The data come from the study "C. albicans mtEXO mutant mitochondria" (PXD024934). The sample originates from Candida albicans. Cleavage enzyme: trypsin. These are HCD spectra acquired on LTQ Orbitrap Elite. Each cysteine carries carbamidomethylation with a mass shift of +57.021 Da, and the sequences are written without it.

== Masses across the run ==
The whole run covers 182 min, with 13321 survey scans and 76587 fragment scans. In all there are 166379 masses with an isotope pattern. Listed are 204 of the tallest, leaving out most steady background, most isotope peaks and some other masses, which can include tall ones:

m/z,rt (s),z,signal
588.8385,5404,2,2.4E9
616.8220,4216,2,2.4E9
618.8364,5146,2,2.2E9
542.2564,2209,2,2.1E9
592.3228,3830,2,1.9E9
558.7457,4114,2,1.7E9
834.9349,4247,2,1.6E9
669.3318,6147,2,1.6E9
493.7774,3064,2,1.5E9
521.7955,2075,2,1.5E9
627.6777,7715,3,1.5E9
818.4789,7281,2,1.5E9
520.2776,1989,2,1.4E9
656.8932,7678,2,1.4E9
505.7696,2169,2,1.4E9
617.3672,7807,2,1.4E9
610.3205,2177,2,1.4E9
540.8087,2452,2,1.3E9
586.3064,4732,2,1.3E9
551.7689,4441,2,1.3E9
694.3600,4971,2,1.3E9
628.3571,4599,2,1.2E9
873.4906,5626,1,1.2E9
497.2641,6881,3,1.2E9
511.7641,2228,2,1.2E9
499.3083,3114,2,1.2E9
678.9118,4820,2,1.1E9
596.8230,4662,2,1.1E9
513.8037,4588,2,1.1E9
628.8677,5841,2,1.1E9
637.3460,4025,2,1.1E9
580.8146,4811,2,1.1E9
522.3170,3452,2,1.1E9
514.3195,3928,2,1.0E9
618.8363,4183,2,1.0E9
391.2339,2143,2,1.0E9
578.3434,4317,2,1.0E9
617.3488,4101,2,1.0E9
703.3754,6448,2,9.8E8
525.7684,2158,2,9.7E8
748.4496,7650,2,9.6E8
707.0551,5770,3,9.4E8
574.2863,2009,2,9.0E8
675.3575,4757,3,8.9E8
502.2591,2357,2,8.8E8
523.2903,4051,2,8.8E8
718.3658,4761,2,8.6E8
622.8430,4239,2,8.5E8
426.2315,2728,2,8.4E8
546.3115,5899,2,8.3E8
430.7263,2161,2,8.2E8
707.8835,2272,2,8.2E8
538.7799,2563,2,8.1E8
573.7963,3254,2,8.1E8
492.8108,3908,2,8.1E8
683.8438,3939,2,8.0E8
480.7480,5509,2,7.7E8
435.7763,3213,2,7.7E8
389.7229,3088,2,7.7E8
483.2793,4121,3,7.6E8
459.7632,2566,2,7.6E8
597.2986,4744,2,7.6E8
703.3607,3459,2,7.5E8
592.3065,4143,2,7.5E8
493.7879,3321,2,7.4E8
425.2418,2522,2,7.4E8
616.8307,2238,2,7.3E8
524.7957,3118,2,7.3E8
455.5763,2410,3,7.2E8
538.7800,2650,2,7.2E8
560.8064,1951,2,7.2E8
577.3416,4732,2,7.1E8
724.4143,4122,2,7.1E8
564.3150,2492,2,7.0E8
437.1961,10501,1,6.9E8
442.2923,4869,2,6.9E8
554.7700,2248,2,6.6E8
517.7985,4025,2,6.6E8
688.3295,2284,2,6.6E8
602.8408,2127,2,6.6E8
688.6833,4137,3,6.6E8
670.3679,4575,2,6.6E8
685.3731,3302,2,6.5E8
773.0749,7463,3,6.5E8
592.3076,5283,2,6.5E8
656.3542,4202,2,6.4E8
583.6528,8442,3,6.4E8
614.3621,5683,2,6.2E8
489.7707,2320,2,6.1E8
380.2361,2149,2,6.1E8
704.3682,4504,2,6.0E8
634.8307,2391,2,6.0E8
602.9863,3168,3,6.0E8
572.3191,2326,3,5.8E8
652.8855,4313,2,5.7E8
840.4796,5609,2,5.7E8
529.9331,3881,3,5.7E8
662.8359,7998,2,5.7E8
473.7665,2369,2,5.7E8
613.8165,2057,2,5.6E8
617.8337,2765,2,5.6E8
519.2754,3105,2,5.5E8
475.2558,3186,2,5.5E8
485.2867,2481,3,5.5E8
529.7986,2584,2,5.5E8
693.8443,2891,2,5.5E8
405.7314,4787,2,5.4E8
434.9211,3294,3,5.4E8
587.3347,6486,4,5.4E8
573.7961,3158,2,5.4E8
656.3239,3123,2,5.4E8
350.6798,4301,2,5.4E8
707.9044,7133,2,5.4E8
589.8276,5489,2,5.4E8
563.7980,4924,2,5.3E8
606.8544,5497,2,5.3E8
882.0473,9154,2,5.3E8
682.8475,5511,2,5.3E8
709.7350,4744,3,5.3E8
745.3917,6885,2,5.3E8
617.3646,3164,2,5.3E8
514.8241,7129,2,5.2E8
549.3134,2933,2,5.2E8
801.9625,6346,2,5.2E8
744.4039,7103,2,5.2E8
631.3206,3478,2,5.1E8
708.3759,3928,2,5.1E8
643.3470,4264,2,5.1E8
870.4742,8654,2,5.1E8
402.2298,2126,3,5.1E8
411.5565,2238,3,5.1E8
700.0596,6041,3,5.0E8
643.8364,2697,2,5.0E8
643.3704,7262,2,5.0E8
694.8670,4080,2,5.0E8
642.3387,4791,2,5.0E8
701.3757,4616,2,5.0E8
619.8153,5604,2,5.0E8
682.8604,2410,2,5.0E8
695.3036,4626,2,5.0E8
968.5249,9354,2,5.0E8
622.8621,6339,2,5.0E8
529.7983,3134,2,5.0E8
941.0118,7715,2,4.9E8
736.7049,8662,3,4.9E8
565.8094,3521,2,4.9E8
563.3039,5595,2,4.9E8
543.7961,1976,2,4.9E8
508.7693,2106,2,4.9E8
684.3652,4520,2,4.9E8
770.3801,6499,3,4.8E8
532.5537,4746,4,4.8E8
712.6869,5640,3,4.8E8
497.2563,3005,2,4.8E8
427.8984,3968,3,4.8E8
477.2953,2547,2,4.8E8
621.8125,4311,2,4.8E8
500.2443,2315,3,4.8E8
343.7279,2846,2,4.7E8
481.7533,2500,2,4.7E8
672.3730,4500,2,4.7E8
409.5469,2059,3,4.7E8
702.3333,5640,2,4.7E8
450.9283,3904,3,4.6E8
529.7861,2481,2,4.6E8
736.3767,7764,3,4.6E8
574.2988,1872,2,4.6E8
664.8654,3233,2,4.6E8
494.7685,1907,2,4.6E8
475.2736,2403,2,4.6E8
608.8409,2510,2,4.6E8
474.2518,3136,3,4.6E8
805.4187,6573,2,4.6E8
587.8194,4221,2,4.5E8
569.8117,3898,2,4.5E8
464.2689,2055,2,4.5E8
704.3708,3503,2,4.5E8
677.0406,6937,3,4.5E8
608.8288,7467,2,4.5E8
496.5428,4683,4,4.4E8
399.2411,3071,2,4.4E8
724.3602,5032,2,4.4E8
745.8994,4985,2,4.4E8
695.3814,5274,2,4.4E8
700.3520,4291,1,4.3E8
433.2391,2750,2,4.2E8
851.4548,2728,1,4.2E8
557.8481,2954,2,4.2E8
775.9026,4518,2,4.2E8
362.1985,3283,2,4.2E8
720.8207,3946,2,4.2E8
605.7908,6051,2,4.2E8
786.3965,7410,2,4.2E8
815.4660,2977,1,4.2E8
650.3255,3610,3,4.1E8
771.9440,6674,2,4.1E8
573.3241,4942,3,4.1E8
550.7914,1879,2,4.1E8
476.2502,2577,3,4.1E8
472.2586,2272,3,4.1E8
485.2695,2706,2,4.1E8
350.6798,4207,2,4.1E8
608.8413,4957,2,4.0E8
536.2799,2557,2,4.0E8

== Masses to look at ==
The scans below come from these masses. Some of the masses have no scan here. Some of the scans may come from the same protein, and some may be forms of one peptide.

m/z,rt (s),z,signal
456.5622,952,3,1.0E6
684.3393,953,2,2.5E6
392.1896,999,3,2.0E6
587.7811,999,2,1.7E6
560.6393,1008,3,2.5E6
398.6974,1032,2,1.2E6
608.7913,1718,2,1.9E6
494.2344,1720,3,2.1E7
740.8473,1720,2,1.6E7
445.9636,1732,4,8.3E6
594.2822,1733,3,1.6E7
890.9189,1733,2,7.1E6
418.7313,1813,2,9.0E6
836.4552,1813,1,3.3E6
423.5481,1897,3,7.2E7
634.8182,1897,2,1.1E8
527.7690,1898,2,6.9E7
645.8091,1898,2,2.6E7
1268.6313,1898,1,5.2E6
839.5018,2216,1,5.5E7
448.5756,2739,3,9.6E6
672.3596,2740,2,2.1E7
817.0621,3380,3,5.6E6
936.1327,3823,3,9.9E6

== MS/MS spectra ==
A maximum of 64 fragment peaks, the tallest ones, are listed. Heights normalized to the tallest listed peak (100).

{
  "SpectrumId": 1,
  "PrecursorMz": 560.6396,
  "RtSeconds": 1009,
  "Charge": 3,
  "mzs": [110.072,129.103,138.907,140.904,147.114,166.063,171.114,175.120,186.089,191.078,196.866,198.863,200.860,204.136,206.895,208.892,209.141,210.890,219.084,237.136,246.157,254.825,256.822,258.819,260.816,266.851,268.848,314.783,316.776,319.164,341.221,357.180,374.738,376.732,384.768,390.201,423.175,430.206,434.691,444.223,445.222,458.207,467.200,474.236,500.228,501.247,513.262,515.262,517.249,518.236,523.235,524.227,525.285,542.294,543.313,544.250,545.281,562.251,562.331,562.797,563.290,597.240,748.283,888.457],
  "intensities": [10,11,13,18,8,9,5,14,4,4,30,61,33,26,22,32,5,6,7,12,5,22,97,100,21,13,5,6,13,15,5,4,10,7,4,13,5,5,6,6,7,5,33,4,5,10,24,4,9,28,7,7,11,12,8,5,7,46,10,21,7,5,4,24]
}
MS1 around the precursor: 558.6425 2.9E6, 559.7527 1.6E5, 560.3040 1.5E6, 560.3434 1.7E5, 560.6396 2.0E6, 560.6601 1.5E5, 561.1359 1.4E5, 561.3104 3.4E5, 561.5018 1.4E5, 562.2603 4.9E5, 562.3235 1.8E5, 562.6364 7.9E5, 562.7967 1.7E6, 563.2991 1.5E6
Putative IDs:
#1 KGDEAKIDPAPVPTNK [outside chance, 25%]
From: Nucleotide diphosphatase/phosphodiesterase (CAALFM_C405980CA, A0A1D8PMG4), if the peptide is right
Fragment assignments: 129.103 -> y_1-H2O; 147.114 -> y_1; 513.262 -> b_10++

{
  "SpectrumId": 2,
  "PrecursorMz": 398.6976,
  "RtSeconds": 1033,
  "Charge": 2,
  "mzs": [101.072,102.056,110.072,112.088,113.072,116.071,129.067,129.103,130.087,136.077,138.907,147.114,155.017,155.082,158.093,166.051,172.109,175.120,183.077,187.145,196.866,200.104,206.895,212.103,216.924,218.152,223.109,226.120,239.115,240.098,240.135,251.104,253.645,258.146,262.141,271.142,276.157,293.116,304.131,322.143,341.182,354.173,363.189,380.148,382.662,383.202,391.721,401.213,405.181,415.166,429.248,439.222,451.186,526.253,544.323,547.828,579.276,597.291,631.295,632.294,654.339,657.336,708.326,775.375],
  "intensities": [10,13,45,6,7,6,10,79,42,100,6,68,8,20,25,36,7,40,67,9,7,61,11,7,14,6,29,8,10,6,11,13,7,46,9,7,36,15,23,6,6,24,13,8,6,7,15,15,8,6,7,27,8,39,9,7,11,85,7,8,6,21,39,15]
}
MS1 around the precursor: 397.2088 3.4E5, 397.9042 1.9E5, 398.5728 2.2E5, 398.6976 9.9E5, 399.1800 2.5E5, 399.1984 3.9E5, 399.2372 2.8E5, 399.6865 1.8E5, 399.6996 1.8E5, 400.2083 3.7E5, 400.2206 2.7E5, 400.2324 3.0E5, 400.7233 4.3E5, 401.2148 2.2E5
Putative IDs:
#1 AQASYEK [secure, 99%]
From: RRM domain-containing protein (CAALFM_C504470CA, Q5AK88)
Fragment assignments: 101.072 -> imm(Q); 102.056 -> imm(E); 129.103 -> y_1-H2O; 130.087 -> y_1-NH3; 136.077 -> imm(Y); 147.114 -> y_1; 172.109 -> a_2; 183.077 -> b_2-NH3; 200.104 -> b_2; 223.109 -> SY-CO internal; 251.104 -> SY internal; 258.146 -> y_2-H2O; 271.142 -> b_3; 276.157 -> y_2; 293.116 -> YE internal; 304.131 -> ASY-H2O internal; 322.143 -> ASY internal; 354.173 -> y_6-H2O++; 380.148 -> SYE internal; 439.222 -> y_3; 451.186 -> ASYE internal; 526.253 -> y_4; 579.276 -> y_5-H2O; 597.291 -> y_5; 708.326 -> y_6-NH3

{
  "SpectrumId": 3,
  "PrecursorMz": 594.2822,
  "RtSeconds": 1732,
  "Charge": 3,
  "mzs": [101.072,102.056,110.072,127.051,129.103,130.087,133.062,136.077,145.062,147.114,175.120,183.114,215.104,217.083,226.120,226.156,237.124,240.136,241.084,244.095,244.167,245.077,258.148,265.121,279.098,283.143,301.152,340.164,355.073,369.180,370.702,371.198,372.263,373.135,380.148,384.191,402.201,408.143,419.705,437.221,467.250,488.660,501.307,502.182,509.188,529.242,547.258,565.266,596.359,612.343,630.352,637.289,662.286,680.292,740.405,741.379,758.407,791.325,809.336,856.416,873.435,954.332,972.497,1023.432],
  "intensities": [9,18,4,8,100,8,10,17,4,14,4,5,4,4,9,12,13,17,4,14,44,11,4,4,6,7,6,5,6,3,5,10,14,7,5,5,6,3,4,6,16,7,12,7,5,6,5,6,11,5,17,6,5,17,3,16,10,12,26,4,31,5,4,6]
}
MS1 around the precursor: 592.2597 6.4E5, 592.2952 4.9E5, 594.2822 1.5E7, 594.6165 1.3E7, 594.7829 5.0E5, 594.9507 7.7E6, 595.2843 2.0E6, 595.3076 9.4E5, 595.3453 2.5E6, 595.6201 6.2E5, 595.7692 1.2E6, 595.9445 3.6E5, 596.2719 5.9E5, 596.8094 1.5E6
Putative IDs:
#1 GDKTYDEVDQEEKPK [secure, 99%]
From: RRM domain-containing protein (CAALFM_C504470CA, Q5AK88)
Fragment assignments: 101.072 -> imm(Q); 102.056 -> imm(E); 129.103 -> y_1-H2O; 130.087 -> y_1-NH3; 136.077 -> imm(Y); 145.062 -> a_2; 147.114 -> y_1; 215.104 -> VD internal; 217.083 -> DE-CO internal; 226.156 -> y_2-H2O; 237.124 -> TY-CO internal; 240.136 -> EK-H2O internal; 244.095 -> DQ internal; 244.167 -> y_2; 245.077 -> DE internal; 258.148 -> EK internal; 265.121 -> TY internal; 279.098 -> YD internal; 283.143 -> b_3-H2O; 301.152 -> b_3; 370.702 -> y_6-H2O++; 371.198 -> y_6-NH3++; 372.263 -> y_3; 373.135 -> DQE internal; 380.148 -> TYD internal; 384.191 -> b_4-H2O; 402.201 -> b_4; 408.143 -> YDE internal; 437.221 -> y_7++; 501.307 -> y_4; 502.182 -> DQEE internal; 509.188 -> TYDE internal; 547.258 -> b_5-H2O; 565.266 -> b_5; 612.343 -> y_5-H2O; 630.352 -> y_5; 662.286 -> b_6-H2O; 680.292 -> b_6; 740.405 -> y_6-H2O; 741.379 -> y_6-NH3; 758.407 -> y_6; 791.325 -> b_7-H2O; 809.336 -> b_7; 856.416 -> y_7-NH3; 873.435 -> y_7; 972.497 -> y_8; 1023.432 -> b_9

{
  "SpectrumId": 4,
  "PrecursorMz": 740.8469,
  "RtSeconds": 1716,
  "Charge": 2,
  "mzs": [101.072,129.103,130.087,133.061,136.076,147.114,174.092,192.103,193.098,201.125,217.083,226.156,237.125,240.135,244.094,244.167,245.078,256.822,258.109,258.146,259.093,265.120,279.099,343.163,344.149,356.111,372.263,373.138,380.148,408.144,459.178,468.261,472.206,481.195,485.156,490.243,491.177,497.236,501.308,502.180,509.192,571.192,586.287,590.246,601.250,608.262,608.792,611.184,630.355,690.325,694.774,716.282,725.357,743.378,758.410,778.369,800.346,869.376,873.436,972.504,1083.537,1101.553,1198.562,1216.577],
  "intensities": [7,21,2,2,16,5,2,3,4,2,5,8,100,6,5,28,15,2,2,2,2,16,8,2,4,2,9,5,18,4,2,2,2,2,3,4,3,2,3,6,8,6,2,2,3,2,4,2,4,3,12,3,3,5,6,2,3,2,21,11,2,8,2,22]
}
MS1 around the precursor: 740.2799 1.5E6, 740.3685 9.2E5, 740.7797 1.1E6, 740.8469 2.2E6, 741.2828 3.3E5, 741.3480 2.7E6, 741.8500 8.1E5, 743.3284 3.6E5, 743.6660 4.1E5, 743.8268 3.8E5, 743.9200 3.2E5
Compared with scan 3, the neutral mass is about 300.15 Da lighter. The peaks in common include scan 3's y_1, y_2, y_3, y_4, y_5, y_6, y_7 and y_8. Shifted by that mass: that scan's b_5 to 265.120 (b_2 here), b_6 to 380.148 (b_3 here), b_7 to 509.192 (b_4 here).
Putative IDs:
#1 TYDEVDQEEKPK [secure, 99%]
From: RRM domain-containing protein (CAALFM_C504470CA, Q5AK88)
Fragment assignments: 101.072 -> imm(Q); 129.103 -> y_1-H2O; 130.087 -> y_1-NH3; 136.076 -> imm(Y); 147.114 -> y_1; 217.083 -> DE-CO internal; 226.156 -> y_2-H2O; 237.125 -> a_2; 240.135 -> EK-H2O internal; 244.094 -> DQ internal; 244.167 -> y_2; 245.078 -> DE internal; 258.109 -> QE internal; 258.146 -> EK internal; 259.093 -> EE internal; 265.120 -> b_2; 279.099 -> YD internal; 343.163 -> VDQ internal; 344.149 -> DEV internal; 372.263 -> y_3; 373.138 -> DQE internal; 380.148 -> b_3; 408.144 -> YDE internal; 459.178 -> DEVD internal; 472.206 -> EVDQ internal; 481.195 -> a_4; 491.177 -> b_4-H2O; 501.308 -> y_4; 502.180 -> DQEE internal; 509.192 -> b_4; 590.246 -> b_5-H2O; 608.262 -> b_5; 608.792 -> y_10++; 630.355 -> y_5; 690.325 -> y_11++; 758.410 -> y_6; 873.436 -> y_7; 972.504 -> y_8; 1083.537 -> y_9-H2O; 1101.553 -> y_9; 1198.562 -> y_10-H2O; 1216.577 -> y_10

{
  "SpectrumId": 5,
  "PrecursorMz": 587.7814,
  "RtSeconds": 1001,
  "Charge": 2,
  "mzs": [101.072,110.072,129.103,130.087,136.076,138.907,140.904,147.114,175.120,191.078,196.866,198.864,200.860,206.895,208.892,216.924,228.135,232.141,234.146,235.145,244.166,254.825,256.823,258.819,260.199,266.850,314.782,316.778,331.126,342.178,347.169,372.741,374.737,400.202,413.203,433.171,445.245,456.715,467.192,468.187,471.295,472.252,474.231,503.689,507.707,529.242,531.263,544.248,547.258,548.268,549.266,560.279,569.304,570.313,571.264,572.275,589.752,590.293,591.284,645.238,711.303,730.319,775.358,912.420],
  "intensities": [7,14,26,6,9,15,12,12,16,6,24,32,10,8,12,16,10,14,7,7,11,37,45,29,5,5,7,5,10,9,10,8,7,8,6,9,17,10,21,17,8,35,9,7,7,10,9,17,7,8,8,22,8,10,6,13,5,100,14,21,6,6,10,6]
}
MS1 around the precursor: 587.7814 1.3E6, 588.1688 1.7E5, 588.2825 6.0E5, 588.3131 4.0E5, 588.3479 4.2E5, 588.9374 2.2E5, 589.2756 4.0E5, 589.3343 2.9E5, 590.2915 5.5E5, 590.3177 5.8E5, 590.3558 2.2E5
Putative IDs:
#1 YVHSQDPNSK [secure, 99%]
From: RRM domain-containing protein (CAALFM_C504470CA, Q5AK88)
Fragment assignments: 101.072 -> imm(Q); 110.072 -> imm(H); 129.103 -> y_1-H2O; 130.087 -> y_1-NH3; 136.076 -> imm(Y); 147.114 -> y_1; 234.146 -> y_2; 235.145 -> a_2; 400.202 -> b_3; 445.245 -> y_4; 456.715 -> y_8++; 560.279 -> y_5; 730.319 -> b_6; 775.358 -> y_7; 912.420 -> y_8

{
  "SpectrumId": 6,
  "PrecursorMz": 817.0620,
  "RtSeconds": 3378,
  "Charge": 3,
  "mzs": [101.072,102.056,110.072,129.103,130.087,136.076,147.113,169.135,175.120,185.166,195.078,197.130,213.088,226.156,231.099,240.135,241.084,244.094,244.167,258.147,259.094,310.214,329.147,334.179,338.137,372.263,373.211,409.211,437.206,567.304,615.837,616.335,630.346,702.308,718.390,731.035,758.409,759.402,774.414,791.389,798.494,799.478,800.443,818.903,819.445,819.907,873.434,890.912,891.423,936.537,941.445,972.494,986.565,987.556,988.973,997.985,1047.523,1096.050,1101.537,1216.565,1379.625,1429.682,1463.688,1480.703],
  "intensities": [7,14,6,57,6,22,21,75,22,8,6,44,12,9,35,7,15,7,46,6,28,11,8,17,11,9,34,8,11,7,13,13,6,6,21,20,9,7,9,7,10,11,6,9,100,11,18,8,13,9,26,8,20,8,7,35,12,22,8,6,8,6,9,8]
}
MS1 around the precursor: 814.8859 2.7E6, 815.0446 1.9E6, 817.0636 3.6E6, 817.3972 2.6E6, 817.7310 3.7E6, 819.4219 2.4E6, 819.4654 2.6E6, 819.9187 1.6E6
Against scan 3, this peptide measures about 668.34 Da heavier. Shared peaks include scan 3's y_1, y_2, y_3, y_5, y_6, y_7 and y_8.
Putative IDs:
#1 EEPVLTGDKTYDEVDQEEKPK [secure, 99%]
From: RRM domain-containing protein (CAALFM_C504470CA, Q5AK88)
Fragment assignments: 101.072 -> imm(Q); 102.056 -> a_1; 129.103 -> y_1-H2O; 130.087 -> y_1-NH3; 136.076 -> imm(Y); 147.113 -> y_1; 226.156 -> y_2-H2O; 231.099 -> a_2; 241.084 -> b_2-H2O; 244.167 -> y_2; 259.094 -> b_2; 310.214 -> PVL internal; 338.137 -> b_3-H2O; 372.263 -> y_3; 437.206 -> b_4-H2O; 630.346 -> y_5; 731.035 -> y_19+++; 758.409 -> y_6; 873.434 -> y_7; 890.912 -> y_15++; 941.445 -> y_16++; 972.494 -> y_8; 988.973 -> y_17-H2O++; 997.985 -> y_17++; 1047.523 -> y_18++; 1096.050 -> y_19++; 1101.537 -> y_9; 1216.565 -> y_10; 1379.625 -> y_11; 1480.703 -> y_12

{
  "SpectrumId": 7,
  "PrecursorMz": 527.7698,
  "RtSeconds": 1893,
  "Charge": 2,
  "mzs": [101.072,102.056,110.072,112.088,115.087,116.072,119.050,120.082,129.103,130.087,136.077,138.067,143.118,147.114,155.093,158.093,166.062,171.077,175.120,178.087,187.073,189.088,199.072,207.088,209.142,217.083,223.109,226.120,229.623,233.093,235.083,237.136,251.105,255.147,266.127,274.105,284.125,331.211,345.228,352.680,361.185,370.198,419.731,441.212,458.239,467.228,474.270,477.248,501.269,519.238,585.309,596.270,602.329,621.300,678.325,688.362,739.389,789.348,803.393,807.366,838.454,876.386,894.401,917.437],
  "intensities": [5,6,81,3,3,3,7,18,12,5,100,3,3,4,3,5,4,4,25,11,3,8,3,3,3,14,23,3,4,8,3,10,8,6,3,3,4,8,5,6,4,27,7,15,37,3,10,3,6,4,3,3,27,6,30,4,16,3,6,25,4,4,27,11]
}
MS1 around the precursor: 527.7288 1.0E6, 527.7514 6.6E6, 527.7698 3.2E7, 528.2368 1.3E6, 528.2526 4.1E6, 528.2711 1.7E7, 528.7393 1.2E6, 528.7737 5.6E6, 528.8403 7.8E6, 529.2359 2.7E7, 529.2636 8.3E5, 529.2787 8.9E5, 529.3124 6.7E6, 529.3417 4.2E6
Putative IDs:
#1 TDVHQEAVR [secure, 99%]
From: RRM domain-containing protein (CAALFM_C504470CA, Q5AK88)
Fragment assignments: 101.072 -> imm(Q); 102.056 -> imm(E); 110.072 -> imm(H); 112.088 -> imm(R-NH3); 158.093 -> y_1-NH3; 175.120 -> y_1; 189.088 -> a_2; 199.072 -> b_2-H2O; 217.083 -> b_2; 345.228 -> y_3; 370.198 -> y_6++; 419.731 -> y_7++; 474.270 -> y_4; 477.248 -> y_8++; 602.329 -> y_5; 739.389 -> y_6; 838.454 -> y_7

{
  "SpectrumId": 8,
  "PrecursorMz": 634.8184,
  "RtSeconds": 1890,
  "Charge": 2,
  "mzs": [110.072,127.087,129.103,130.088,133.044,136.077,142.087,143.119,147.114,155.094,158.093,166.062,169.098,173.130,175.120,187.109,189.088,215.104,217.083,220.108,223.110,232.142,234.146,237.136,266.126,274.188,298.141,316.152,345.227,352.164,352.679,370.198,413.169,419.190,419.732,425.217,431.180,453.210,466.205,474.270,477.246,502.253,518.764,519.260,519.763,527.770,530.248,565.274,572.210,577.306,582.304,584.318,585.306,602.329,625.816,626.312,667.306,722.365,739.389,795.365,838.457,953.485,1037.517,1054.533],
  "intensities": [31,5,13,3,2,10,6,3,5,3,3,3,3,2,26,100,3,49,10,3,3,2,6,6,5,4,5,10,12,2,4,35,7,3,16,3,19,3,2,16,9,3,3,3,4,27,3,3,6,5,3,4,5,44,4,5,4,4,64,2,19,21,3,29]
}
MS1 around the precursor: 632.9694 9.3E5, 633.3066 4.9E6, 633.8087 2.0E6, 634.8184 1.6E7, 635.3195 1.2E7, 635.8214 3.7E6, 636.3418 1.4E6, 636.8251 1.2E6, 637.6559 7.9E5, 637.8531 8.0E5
Compared with scan 7, the neutral mass is about 214.10 Da heavier. The two peak together, so the shorter may have broken off the longer in the ion source. Recurring here: scan 7's y_3, y_4, y_5, y_6, y_6++, y_7, y_7++ and y_8++. Shifted by that mass: that scan's b_2 to 431.180 (b_4 here).
Putative IDs:
#1 DVTDVHQEAVR [secure, 99%]
From: RRM domain-containing protein (CAALFM_C504470CA, Q5AK88)
Fragment assignments: 110.072 -> imm(H); 158.093 -> y_1-NH3; 175.120 -> y_1; 187.109 -> a_2; 189.088 -> TD-CO internal; 215.104 -> b_2; 217.083 -> TD internal; 237.136 -> VH internal; 266.126 -> HQ internal; 274.188 -> y_2; 298.141 -> b_3-H2O; 316.152 -> b_3; 345.227 -> y_3; 352.164 -> DVH internal; 370.198 -> y_6++; 413.169 -> b_4-H2O; 419.732 -> y_7++; 431.180 -> b_4; 453.210 -> TDVH internal; 466.205 -> HQEA internal; 474.270 -> y_4; 477.246 -> y_8++; 502.253 -> a_5; 518.764 -> y_9-H2O++; 519.260 -> y_9-NH3++; 519.763 -> y_9-NH3++ isotope; 527.770 -> y_9++; 530.248 -> b_5; 577.306 -> y_10++; 584.318 -> y_5-H2O; 585.306 -> y_5-NH3; 602.329 -> y_5; 625.816 -> precursor-H2O++; 626.312 -> precursor-H2O++ isotope; 667.306 -> b_6; 722.365 -> y_6-NH3; 739.389 -> y_6; 795.365 -> b_7; 838.457 -> y_7; 953.485 -> y_8; 1054.533 -> y_9

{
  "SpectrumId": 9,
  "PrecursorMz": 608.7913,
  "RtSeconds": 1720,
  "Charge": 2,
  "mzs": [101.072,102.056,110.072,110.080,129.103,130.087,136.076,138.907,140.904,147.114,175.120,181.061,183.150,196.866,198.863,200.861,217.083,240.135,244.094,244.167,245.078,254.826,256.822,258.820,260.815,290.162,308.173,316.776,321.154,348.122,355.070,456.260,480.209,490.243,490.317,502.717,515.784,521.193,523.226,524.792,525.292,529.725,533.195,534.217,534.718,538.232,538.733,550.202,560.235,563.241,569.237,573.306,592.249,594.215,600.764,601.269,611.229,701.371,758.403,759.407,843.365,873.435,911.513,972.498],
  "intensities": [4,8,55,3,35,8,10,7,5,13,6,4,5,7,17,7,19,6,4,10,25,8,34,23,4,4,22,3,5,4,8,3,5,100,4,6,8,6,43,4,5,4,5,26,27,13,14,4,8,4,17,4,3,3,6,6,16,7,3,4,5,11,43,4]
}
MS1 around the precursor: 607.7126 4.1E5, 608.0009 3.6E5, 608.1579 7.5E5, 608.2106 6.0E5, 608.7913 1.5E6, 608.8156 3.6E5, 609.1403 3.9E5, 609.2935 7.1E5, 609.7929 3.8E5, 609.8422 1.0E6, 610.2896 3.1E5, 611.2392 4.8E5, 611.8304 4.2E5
Compared with scan 4, the neutral mass is about 264.11 Da lighter. The two peak together, so the shorter may have broken off the longer in the ion source. Recurring here: scan 4's y_1, y_2, y_6, y_7 and y_8. Moved by the same mass: scan 4's b_4 to 245.078 (b_2 here).
Putative IDs:
#1 DEVDQEEKPK [favoured, 75%]
From: RRM domain-containing protein (CAALFM_C504470CA, Q5AK88), if the peptide is right
Fragment assignments: 101.072 -> imm(Q); 102.056 -> imm(E); 129.103 -> y_1-H2O; 130.087 -> y_1-NH3; 147.114 -> y_1; 217.083 -> a_2; 244.167 -> y_2; 245.078 -> b_2; 758.403 -> y_6; 873.435 -> y_7; 972.498 -> y_8

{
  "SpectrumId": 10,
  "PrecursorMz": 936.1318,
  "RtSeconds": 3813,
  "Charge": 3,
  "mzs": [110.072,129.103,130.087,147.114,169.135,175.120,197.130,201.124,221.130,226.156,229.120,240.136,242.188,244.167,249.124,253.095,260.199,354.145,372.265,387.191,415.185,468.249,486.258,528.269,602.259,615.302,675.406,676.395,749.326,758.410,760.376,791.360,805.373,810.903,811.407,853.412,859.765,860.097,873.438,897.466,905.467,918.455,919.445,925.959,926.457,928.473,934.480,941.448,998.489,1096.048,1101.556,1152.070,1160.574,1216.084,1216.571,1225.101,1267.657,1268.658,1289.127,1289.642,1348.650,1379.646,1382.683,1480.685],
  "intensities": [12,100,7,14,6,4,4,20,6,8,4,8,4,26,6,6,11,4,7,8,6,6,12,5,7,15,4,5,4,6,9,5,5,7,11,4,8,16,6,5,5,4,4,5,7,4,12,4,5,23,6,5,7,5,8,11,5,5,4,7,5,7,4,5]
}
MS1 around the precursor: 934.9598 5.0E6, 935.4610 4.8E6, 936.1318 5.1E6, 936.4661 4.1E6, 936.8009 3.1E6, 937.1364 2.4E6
Putative IDs:
#1 DIKEEPVLTGDKTYDEVDQEEKPK isolated at M+1 [secure, 99%]
From: RRM domain-containing protein (CAALFM_C504470CA, Q5AK88)
Fragment assignments: 129.103 -> y_1-H2O; 130.087 -> y_1-NH3; 147.114 -> y_1; 201.124 -> a_2; 226.156 -> y_2-H2O; 229.120 -> b_2; 244.167 -> y_2; 372.265 -> y_3; 387.191 -> KEE internal; 468.249 -> b_4-H2O; 486.258 -> b_4; 615.302 -> b_5; 758.410 -> y_6; 853.412 -> y_14-H2O++; 859.765 -> y_22+++; 860.097 -> y_22+++ isotope; 873.438 -> y_7; 941.448 -> y_16++; 1096.048 -> y_19++; 1101.556 -> y_9; 1152.070 -> y_20-NH3++; 1160.574 -> y_20++; 1216.084 -> y_21-H2O++; 1216.571 -> y_10; 1225.101 -> y_21++; 1289.127 -> y_22++; 1379.646 -> y_11; 1480.685 -> y_12

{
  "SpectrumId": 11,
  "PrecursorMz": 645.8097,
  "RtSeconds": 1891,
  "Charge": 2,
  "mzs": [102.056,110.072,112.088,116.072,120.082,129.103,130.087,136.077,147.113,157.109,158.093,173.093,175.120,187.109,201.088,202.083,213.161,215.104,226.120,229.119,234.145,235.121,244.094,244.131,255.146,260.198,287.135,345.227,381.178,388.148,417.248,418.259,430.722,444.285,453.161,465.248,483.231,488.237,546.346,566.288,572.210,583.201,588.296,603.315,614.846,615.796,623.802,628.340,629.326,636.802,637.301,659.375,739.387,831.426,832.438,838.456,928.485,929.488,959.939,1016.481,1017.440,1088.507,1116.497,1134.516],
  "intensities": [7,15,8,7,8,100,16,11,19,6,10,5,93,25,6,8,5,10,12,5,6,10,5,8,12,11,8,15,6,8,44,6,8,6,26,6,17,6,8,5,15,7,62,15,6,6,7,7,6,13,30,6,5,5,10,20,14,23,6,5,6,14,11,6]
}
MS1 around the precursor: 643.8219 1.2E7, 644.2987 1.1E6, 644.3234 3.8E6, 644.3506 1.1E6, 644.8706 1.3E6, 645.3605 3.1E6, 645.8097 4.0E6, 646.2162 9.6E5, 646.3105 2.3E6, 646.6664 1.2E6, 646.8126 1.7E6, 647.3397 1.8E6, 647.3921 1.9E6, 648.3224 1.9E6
Compared with scan 8, the neutral mass is about 21.98 Da heavier. Recurring here: scan 8's b_2, y_1, y_3, y_6 and y_7. Shifted by that mass, divided by the ion's charge: that scan's b_4 to 453.161, y_8++ to 488.237, y_10++ to 588.296.
Putative IDs:
#1 DVTDVHQEAVR + a sodium ion in place of a proton (+21.982 Da) (site open) [probable, 90%]
From: RRM domain-containing protein (CAALFM_C504470CA, Q5AK88)
Fragment assignments: 102.056 -> imm(E); 110.072 -> imm(H); 112.088 -> imm(R-NH3); 157.109 -> y_1-H2O; 158.093 -> y_1-NH3; 175.120 -> y_1; 187.109 -> a_2; 215.104 -> b_2; 345.227 -> y_3; 453.161 -> b_4; 488.237 -> y_8++; 588.296 -> y_10++; 636.802 -> precursor-H2O++; 637.301 -> precursor-NH3++; 739.387 -> y_6; 838.456 -> y_7; 1088.507 -> a_10; 1116.497 -> b_10

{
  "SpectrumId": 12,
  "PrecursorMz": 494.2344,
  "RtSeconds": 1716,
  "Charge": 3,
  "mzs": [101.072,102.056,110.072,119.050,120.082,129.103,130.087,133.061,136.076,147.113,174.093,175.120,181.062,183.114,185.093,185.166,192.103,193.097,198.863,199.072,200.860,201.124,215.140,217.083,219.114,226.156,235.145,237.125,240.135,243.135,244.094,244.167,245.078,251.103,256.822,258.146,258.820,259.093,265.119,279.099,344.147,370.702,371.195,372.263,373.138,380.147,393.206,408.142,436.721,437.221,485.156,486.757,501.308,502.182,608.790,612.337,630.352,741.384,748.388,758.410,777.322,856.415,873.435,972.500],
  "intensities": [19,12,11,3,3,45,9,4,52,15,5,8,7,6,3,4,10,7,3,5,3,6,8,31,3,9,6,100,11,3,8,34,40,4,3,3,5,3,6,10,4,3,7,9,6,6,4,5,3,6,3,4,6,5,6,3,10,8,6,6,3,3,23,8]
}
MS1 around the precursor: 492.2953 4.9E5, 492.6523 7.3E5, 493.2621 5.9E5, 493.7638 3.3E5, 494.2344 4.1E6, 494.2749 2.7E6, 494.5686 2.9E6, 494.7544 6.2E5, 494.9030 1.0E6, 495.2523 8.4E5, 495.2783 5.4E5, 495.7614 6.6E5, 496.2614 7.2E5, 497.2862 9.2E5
The same neutral mass as scan 4, at another charge and at about the same time. Shared peaks include that scan's y_2, y_3, y_4, y_5, y_6, y_7, y_8 and y_10++.
Putative IDs:
#1 TYDEVDQEEKPK [secure, 99%]
From: RRM domain-containing protein (CAALFM_C504470CA, Q5AK88)
Fragment assignments: 101.072 -> imm(Q); 102.056 -> imm(E); 129.103 -> y_1-H2O; 130.087 -> y_1-NH3; 136.076 -> imm(Y); 147.113 -> y_1; 217.083 -> DE-CO internal; 226.156 -> y_2-H2O; 237.125 -> a_2; 240.135 -> EK-H2O internal; 244.094 -> DQ internal; 244.167 -> y_2; 245.078 -> DE internal; 251.103 -> YD-CO internal; 258.146 -> EK internal; 259.093 -> EE internal; 265.119 -> b_2; 279.099 -> YD internal; 344.147 -> DEV internal; 370.702 -> y_6-H2O++; 371.195 -> y_6-NH3++; 372.263 -> y_3; 373.138 -> DQE internal; 380.147 -> b_3; 408.142 -> YDE internal; 437.221 -> y_7++; 486.757 -> y_8++; 501.308 -> y_4; 502.182 -> DQEE internal; 608.790 -> y_10++; 612.337 -> y_5-H2O; 630.352 -> y_5; 741.384 -> y_6-NH3; 758.410 -> y_6; 856.415 -> y_7-NH3; 873.435 -> y_7; 972.500 -> y_8

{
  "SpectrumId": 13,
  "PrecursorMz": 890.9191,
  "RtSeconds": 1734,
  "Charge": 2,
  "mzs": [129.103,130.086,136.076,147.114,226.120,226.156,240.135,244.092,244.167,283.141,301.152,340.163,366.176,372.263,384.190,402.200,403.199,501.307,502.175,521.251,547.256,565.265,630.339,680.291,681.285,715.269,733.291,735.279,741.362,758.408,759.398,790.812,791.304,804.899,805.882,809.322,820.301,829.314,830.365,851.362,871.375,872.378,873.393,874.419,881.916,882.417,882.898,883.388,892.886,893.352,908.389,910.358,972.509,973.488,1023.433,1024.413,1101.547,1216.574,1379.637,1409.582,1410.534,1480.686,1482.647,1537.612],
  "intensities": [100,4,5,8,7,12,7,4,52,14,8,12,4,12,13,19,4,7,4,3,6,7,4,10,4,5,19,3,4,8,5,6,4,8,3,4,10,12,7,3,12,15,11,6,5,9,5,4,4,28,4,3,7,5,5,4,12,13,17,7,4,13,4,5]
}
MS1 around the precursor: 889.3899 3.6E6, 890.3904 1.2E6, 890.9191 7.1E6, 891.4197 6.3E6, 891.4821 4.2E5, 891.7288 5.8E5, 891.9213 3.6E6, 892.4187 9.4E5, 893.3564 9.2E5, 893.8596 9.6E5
Same neutral mass as scan 3, in a different charge state and at about the same time. Recurring here: scan 3's b_6, b_9, y_1, y_2, y_3, y_4, y_6 and y_8.
Putative IDs:
#1 GDKTYDEVDQEEKPK [secure, 99%]
From: RRM domain-containing protein (CAALFM_C504470CA, Q5AK88)
Fragment assignments: 129.103 -> y_1-H2O; 130.086 -> y_1-NH3; 136.076 -> imm(Y); 147.114 -> y_1; 226.156 -> y_2-H2O; 244.092 -> DQ internal; 244.167 -> y_2; 283.141 -> b_3-H2O; 301.152 -> b_3; 372.263 -> y_3; 384.190 -> b_4-H2O; 402.200 -> b_4; 501.307 -> y_4; 547.256 -> b_5-H2O; 565.265 -> b_5; 680.291 -> b_6; 758.408 -> y_6; 804.899 -> y_13++; 881.916 -> precursor-H2O++; 882.417 -> precursor-H2O++ isotope; 972.509 -> y_8; 1023.433 -> b_9; 1101.547 -> y_9; 1216.574 -> y_10; 1379.637 -> y_11; 1409.582 -> b_12; 1480.686 -> y_12

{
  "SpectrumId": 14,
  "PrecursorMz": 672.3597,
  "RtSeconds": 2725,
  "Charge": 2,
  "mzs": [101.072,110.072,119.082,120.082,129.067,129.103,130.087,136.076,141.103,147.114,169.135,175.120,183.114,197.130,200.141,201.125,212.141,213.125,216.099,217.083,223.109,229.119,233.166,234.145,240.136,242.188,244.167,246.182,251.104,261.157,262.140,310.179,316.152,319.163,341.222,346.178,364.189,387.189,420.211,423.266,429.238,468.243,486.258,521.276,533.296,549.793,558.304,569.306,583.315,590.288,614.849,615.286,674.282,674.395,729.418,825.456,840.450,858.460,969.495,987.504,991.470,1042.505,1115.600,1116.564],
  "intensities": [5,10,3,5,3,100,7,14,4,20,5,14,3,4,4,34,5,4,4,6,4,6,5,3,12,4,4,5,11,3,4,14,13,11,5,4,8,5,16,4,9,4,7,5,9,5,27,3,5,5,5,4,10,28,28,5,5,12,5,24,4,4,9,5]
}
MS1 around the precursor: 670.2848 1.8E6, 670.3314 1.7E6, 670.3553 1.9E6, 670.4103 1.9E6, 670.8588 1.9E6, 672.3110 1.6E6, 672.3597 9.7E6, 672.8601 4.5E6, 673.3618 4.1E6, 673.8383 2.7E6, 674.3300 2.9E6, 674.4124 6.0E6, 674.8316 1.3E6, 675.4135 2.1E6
Putative IDs:
#1 DIKEEPVLTGDK [secure, 99%]
From: RRM domain-containing protein (CAALFM_C504470CA, Q5AK88)
Fragment assignments: 129.103 -> y_1-H2O; 130.087 -> y_1-NH3; 147.114 -> y_1; 201.125 -> a_2; 229.119 -> b_2; 262.140 -> y_2; 319.163 -> y_3; 387.189 -> KEE internal; 420.211 -> y_4; 468.243 -> b_4-H2O; 486.258 -> b_4; 533.296 -> y_5; 549.793 -> y_10-NH3++; 558.304 -> y_10++; 583.315 -> PVLTGD internal; 614.849 -> y_11++; 729.418 -> y_7; 840.450 -> y_8-H2O; 858.460 -> y_8; 969.495 -> y_9-H2O; 987.504 -> y_9; 1115.600 -> y_10

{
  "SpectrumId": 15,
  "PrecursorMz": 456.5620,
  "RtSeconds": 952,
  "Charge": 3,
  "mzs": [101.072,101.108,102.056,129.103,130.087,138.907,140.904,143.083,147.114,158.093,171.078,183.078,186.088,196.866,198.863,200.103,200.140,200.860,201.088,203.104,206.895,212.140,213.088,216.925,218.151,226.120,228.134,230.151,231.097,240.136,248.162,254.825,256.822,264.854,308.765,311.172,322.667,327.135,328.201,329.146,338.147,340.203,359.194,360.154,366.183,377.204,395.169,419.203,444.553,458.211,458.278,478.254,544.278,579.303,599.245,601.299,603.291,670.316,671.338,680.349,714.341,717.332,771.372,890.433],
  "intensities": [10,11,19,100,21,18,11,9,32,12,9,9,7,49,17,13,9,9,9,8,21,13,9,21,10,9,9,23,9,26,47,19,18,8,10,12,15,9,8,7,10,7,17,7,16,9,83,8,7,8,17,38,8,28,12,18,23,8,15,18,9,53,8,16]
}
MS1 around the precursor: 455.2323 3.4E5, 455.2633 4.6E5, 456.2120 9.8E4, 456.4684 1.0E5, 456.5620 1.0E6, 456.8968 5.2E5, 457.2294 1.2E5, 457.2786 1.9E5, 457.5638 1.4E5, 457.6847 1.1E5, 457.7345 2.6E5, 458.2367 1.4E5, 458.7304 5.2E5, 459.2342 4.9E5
Putative IDs:
#1 KQAESGSTTTETK [secure, 99%]
From: RRM domain-containing protein (CAALFM_C504470CA, Q5AK88)
Fragment assignments: 101.072 -> imm(Q); 101.108 -> a_1; 102.056 -> imm(E); 129.103 -> y_1-H2O; 130.087 -> y_1-NH3; 147.114 -> y_1; 230.151 -> y_2-H2O; 240.136 -> b_2-NH3; 248.162 -> y_2; 311.172 -> b_3-NH3; 328.201 -> b_3; 329.146 -> QAE internal; 359.194 -> y_3-H2O; 377.204 -> y_3; 478.254 -> y_4; 544.278 -> b_5; 579.303 -> y_5; 601.299 -> b_6; 670.316 -> b_7-H2O; 680.349 -> y_6; 771.372 -> b_8-H2O; 890.433 -> b_9

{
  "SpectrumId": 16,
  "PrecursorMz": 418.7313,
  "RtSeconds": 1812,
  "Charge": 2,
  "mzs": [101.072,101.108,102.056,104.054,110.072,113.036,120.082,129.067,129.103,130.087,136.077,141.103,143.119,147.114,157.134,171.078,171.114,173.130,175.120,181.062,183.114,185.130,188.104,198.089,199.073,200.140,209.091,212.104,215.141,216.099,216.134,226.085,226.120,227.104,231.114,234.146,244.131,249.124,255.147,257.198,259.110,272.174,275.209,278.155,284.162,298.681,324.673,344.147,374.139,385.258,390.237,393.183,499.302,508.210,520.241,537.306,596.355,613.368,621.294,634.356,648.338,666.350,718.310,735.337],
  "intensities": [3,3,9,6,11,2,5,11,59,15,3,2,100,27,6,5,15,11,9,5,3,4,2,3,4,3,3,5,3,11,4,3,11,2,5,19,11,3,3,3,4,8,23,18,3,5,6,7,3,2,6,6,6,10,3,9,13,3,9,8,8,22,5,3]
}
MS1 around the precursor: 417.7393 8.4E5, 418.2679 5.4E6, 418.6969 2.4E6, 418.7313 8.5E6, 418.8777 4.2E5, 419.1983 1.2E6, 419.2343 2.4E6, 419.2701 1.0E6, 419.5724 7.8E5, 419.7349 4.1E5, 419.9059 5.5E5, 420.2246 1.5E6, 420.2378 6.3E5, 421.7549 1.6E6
Putative IDs:
#1 GIEFDKK [secure, 99%]
From: RRM domain-containing protein (CAALFM_C504470CA, Q5AK88)
Fragment assignments: 101.108 -> imm(K); 102.056 -> imm(E); 120.082 -> imm(F); 129.103 -> y_1-H2O; 130.087 -> y_1-NH3; 143.119 -> a_2; 147.114 -> y_1; 171.114 -> b_2; 257.198 -> y_2-H2O; 275.209 -> y_2; 324.673 -> y_5-H2O++; 390.237 -> y_3; 520.241 -> EFDK internal; 537.306 -> y_4; 648.338 -> y_5-H2O; 666.350 -> y_5

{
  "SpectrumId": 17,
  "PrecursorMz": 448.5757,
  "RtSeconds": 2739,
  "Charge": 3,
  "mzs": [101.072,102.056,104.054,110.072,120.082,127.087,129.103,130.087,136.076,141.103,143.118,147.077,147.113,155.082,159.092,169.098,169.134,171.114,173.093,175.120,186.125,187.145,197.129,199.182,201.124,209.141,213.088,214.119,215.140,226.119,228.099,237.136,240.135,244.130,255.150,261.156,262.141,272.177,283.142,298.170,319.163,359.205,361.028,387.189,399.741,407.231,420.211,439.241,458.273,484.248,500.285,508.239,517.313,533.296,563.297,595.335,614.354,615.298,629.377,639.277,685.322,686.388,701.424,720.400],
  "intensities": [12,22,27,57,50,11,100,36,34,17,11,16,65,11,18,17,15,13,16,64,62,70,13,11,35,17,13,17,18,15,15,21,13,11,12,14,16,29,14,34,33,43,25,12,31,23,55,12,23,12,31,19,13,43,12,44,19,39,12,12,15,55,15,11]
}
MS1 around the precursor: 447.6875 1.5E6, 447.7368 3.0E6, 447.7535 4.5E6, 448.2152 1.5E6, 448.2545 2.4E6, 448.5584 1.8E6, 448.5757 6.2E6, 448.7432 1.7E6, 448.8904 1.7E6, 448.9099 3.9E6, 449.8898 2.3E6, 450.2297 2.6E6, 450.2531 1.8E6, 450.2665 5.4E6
The same neutral mass as scan 14, in a different charge state and at about the same time. Recurring here: that scan's y_1, y_2, y_3, y_4 and y_5.
Putative IDs:
#1 DIKEEPVLTGDK [secure, 99%]
From: RRM domain-containing protein (CAALFM_C504470CA, Q5AK88)
Fragment assignments: 102.056 -> imm(E); 129.103 -> y_1-H2O; 130.087 -> y_1-NH3; 147.113 -> y_1; 201.124 -> a_2; 244.130 -> y_2-H2O; 262.141 -> y_2; 319.163 -> y_3; 387.189 -> KEE internal; 420.211 -> y_4; 533.296 -> y_5; 614.354 -> y_6-H2O; 615.298 -> b_5

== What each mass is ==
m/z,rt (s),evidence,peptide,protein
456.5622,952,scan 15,KQAESGSTTTETK,RRM domain-containing protein (Q5AK88)
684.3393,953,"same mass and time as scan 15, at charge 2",KQAESGSTTTETK,RRM domain-containing protein (Q5AK88)
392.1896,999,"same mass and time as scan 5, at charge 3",YVHSQDPNSK,RRM domain-containing protein (Q5AK88)
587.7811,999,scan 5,YVHSQDPNSK,RRM domain-containing protein (Q5AK88)
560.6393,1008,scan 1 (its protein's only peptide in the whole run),KGDEAKIDPAPVPTNK (only a guess),"Nucleotide diphosphatase/phosphodiesterase (A0A1D8PMG4), if the peptide is right (rests on one peptide)"
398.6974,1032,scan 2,AQASYEK,RRM domain-containing protein (Q5AK88)
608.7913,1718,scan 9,DEVDQEEKPK (uncertain),"RRM domain-containing protein (Q5AK88), if the peptide is right"
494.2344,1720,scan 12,TYDEVDQEEKPK,RRM domain-containing protein (Q5AK88)
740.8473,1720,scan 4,TYDEVDQEEKPK,RRM domain-containing protein (Q5AK88)
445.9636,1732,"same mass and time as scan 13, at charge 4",GDKTYDEVDQEEKPK,RRM domain-containing protein (Q5AK88)
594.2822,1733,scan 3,GDKTYDEVDQEEKPK,RRM domain-containing protein (Q5AK88)
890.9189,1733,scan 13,GDKTYDEVDQEEKPK,RRM domain-containing protein (Q5AK88)
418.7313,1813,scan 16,GIEFDKK,RRM domain-containing protein (Q5AK88)
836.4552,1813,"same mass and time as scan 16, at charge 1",GIEFDKK,RRM domain-containing protein (Q5AK88)
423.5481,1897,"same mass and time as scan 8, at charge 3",DVTDVHQEAVR,RRM domain-containing protein (Q5AK88)
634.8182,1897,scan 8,DVTDVHQEAVR,RRM domain-containing protein (Q5AK88)
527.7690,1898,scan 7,TDVHQEAVR,RRM domain-containing protein (Q5AK88)
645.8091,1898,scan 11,DVTDVHQEAVR with a sodium ion in place of a proton (+21.982 Da) (unlocalised),RRM domain-containing protein (Q5AK88)
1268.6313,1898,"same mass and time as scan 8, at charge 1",DVTDVHQEAVR,RRM domain-containing protein (Q5AK88)
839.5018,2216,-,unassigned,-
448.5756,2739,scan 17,DIKEEPVLTGDK,RRM domain-containing protein (Q5AK88)
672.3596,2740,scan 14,DIKEEPVLTGDK,RRM domain-containing protein (Q5AK88)
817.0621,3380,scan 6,EEPVLTGDKTYDEVDQEEKPK,RRM domain-containing protein (Q5AK88)
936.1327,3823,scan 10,DIKEEPVLTGDKTYDEVDQEEKPK isolated at M+1,RRM domain-containing protein (Q5AK88)

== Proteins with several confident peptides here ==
- Scans 2, 3, 4, 5, 6, 7, 8, 10, 11, 12, 13, 14, 15, 16 and 17: 11 peptides of RRM domain-containing protein (CAALFM_C504470CA, Q5AK88). These scans cover residues 107-130, 152-158, 176-185, 193-199, 232-242 and 255-267 of its 275 residues. Scan 9 may belong here too.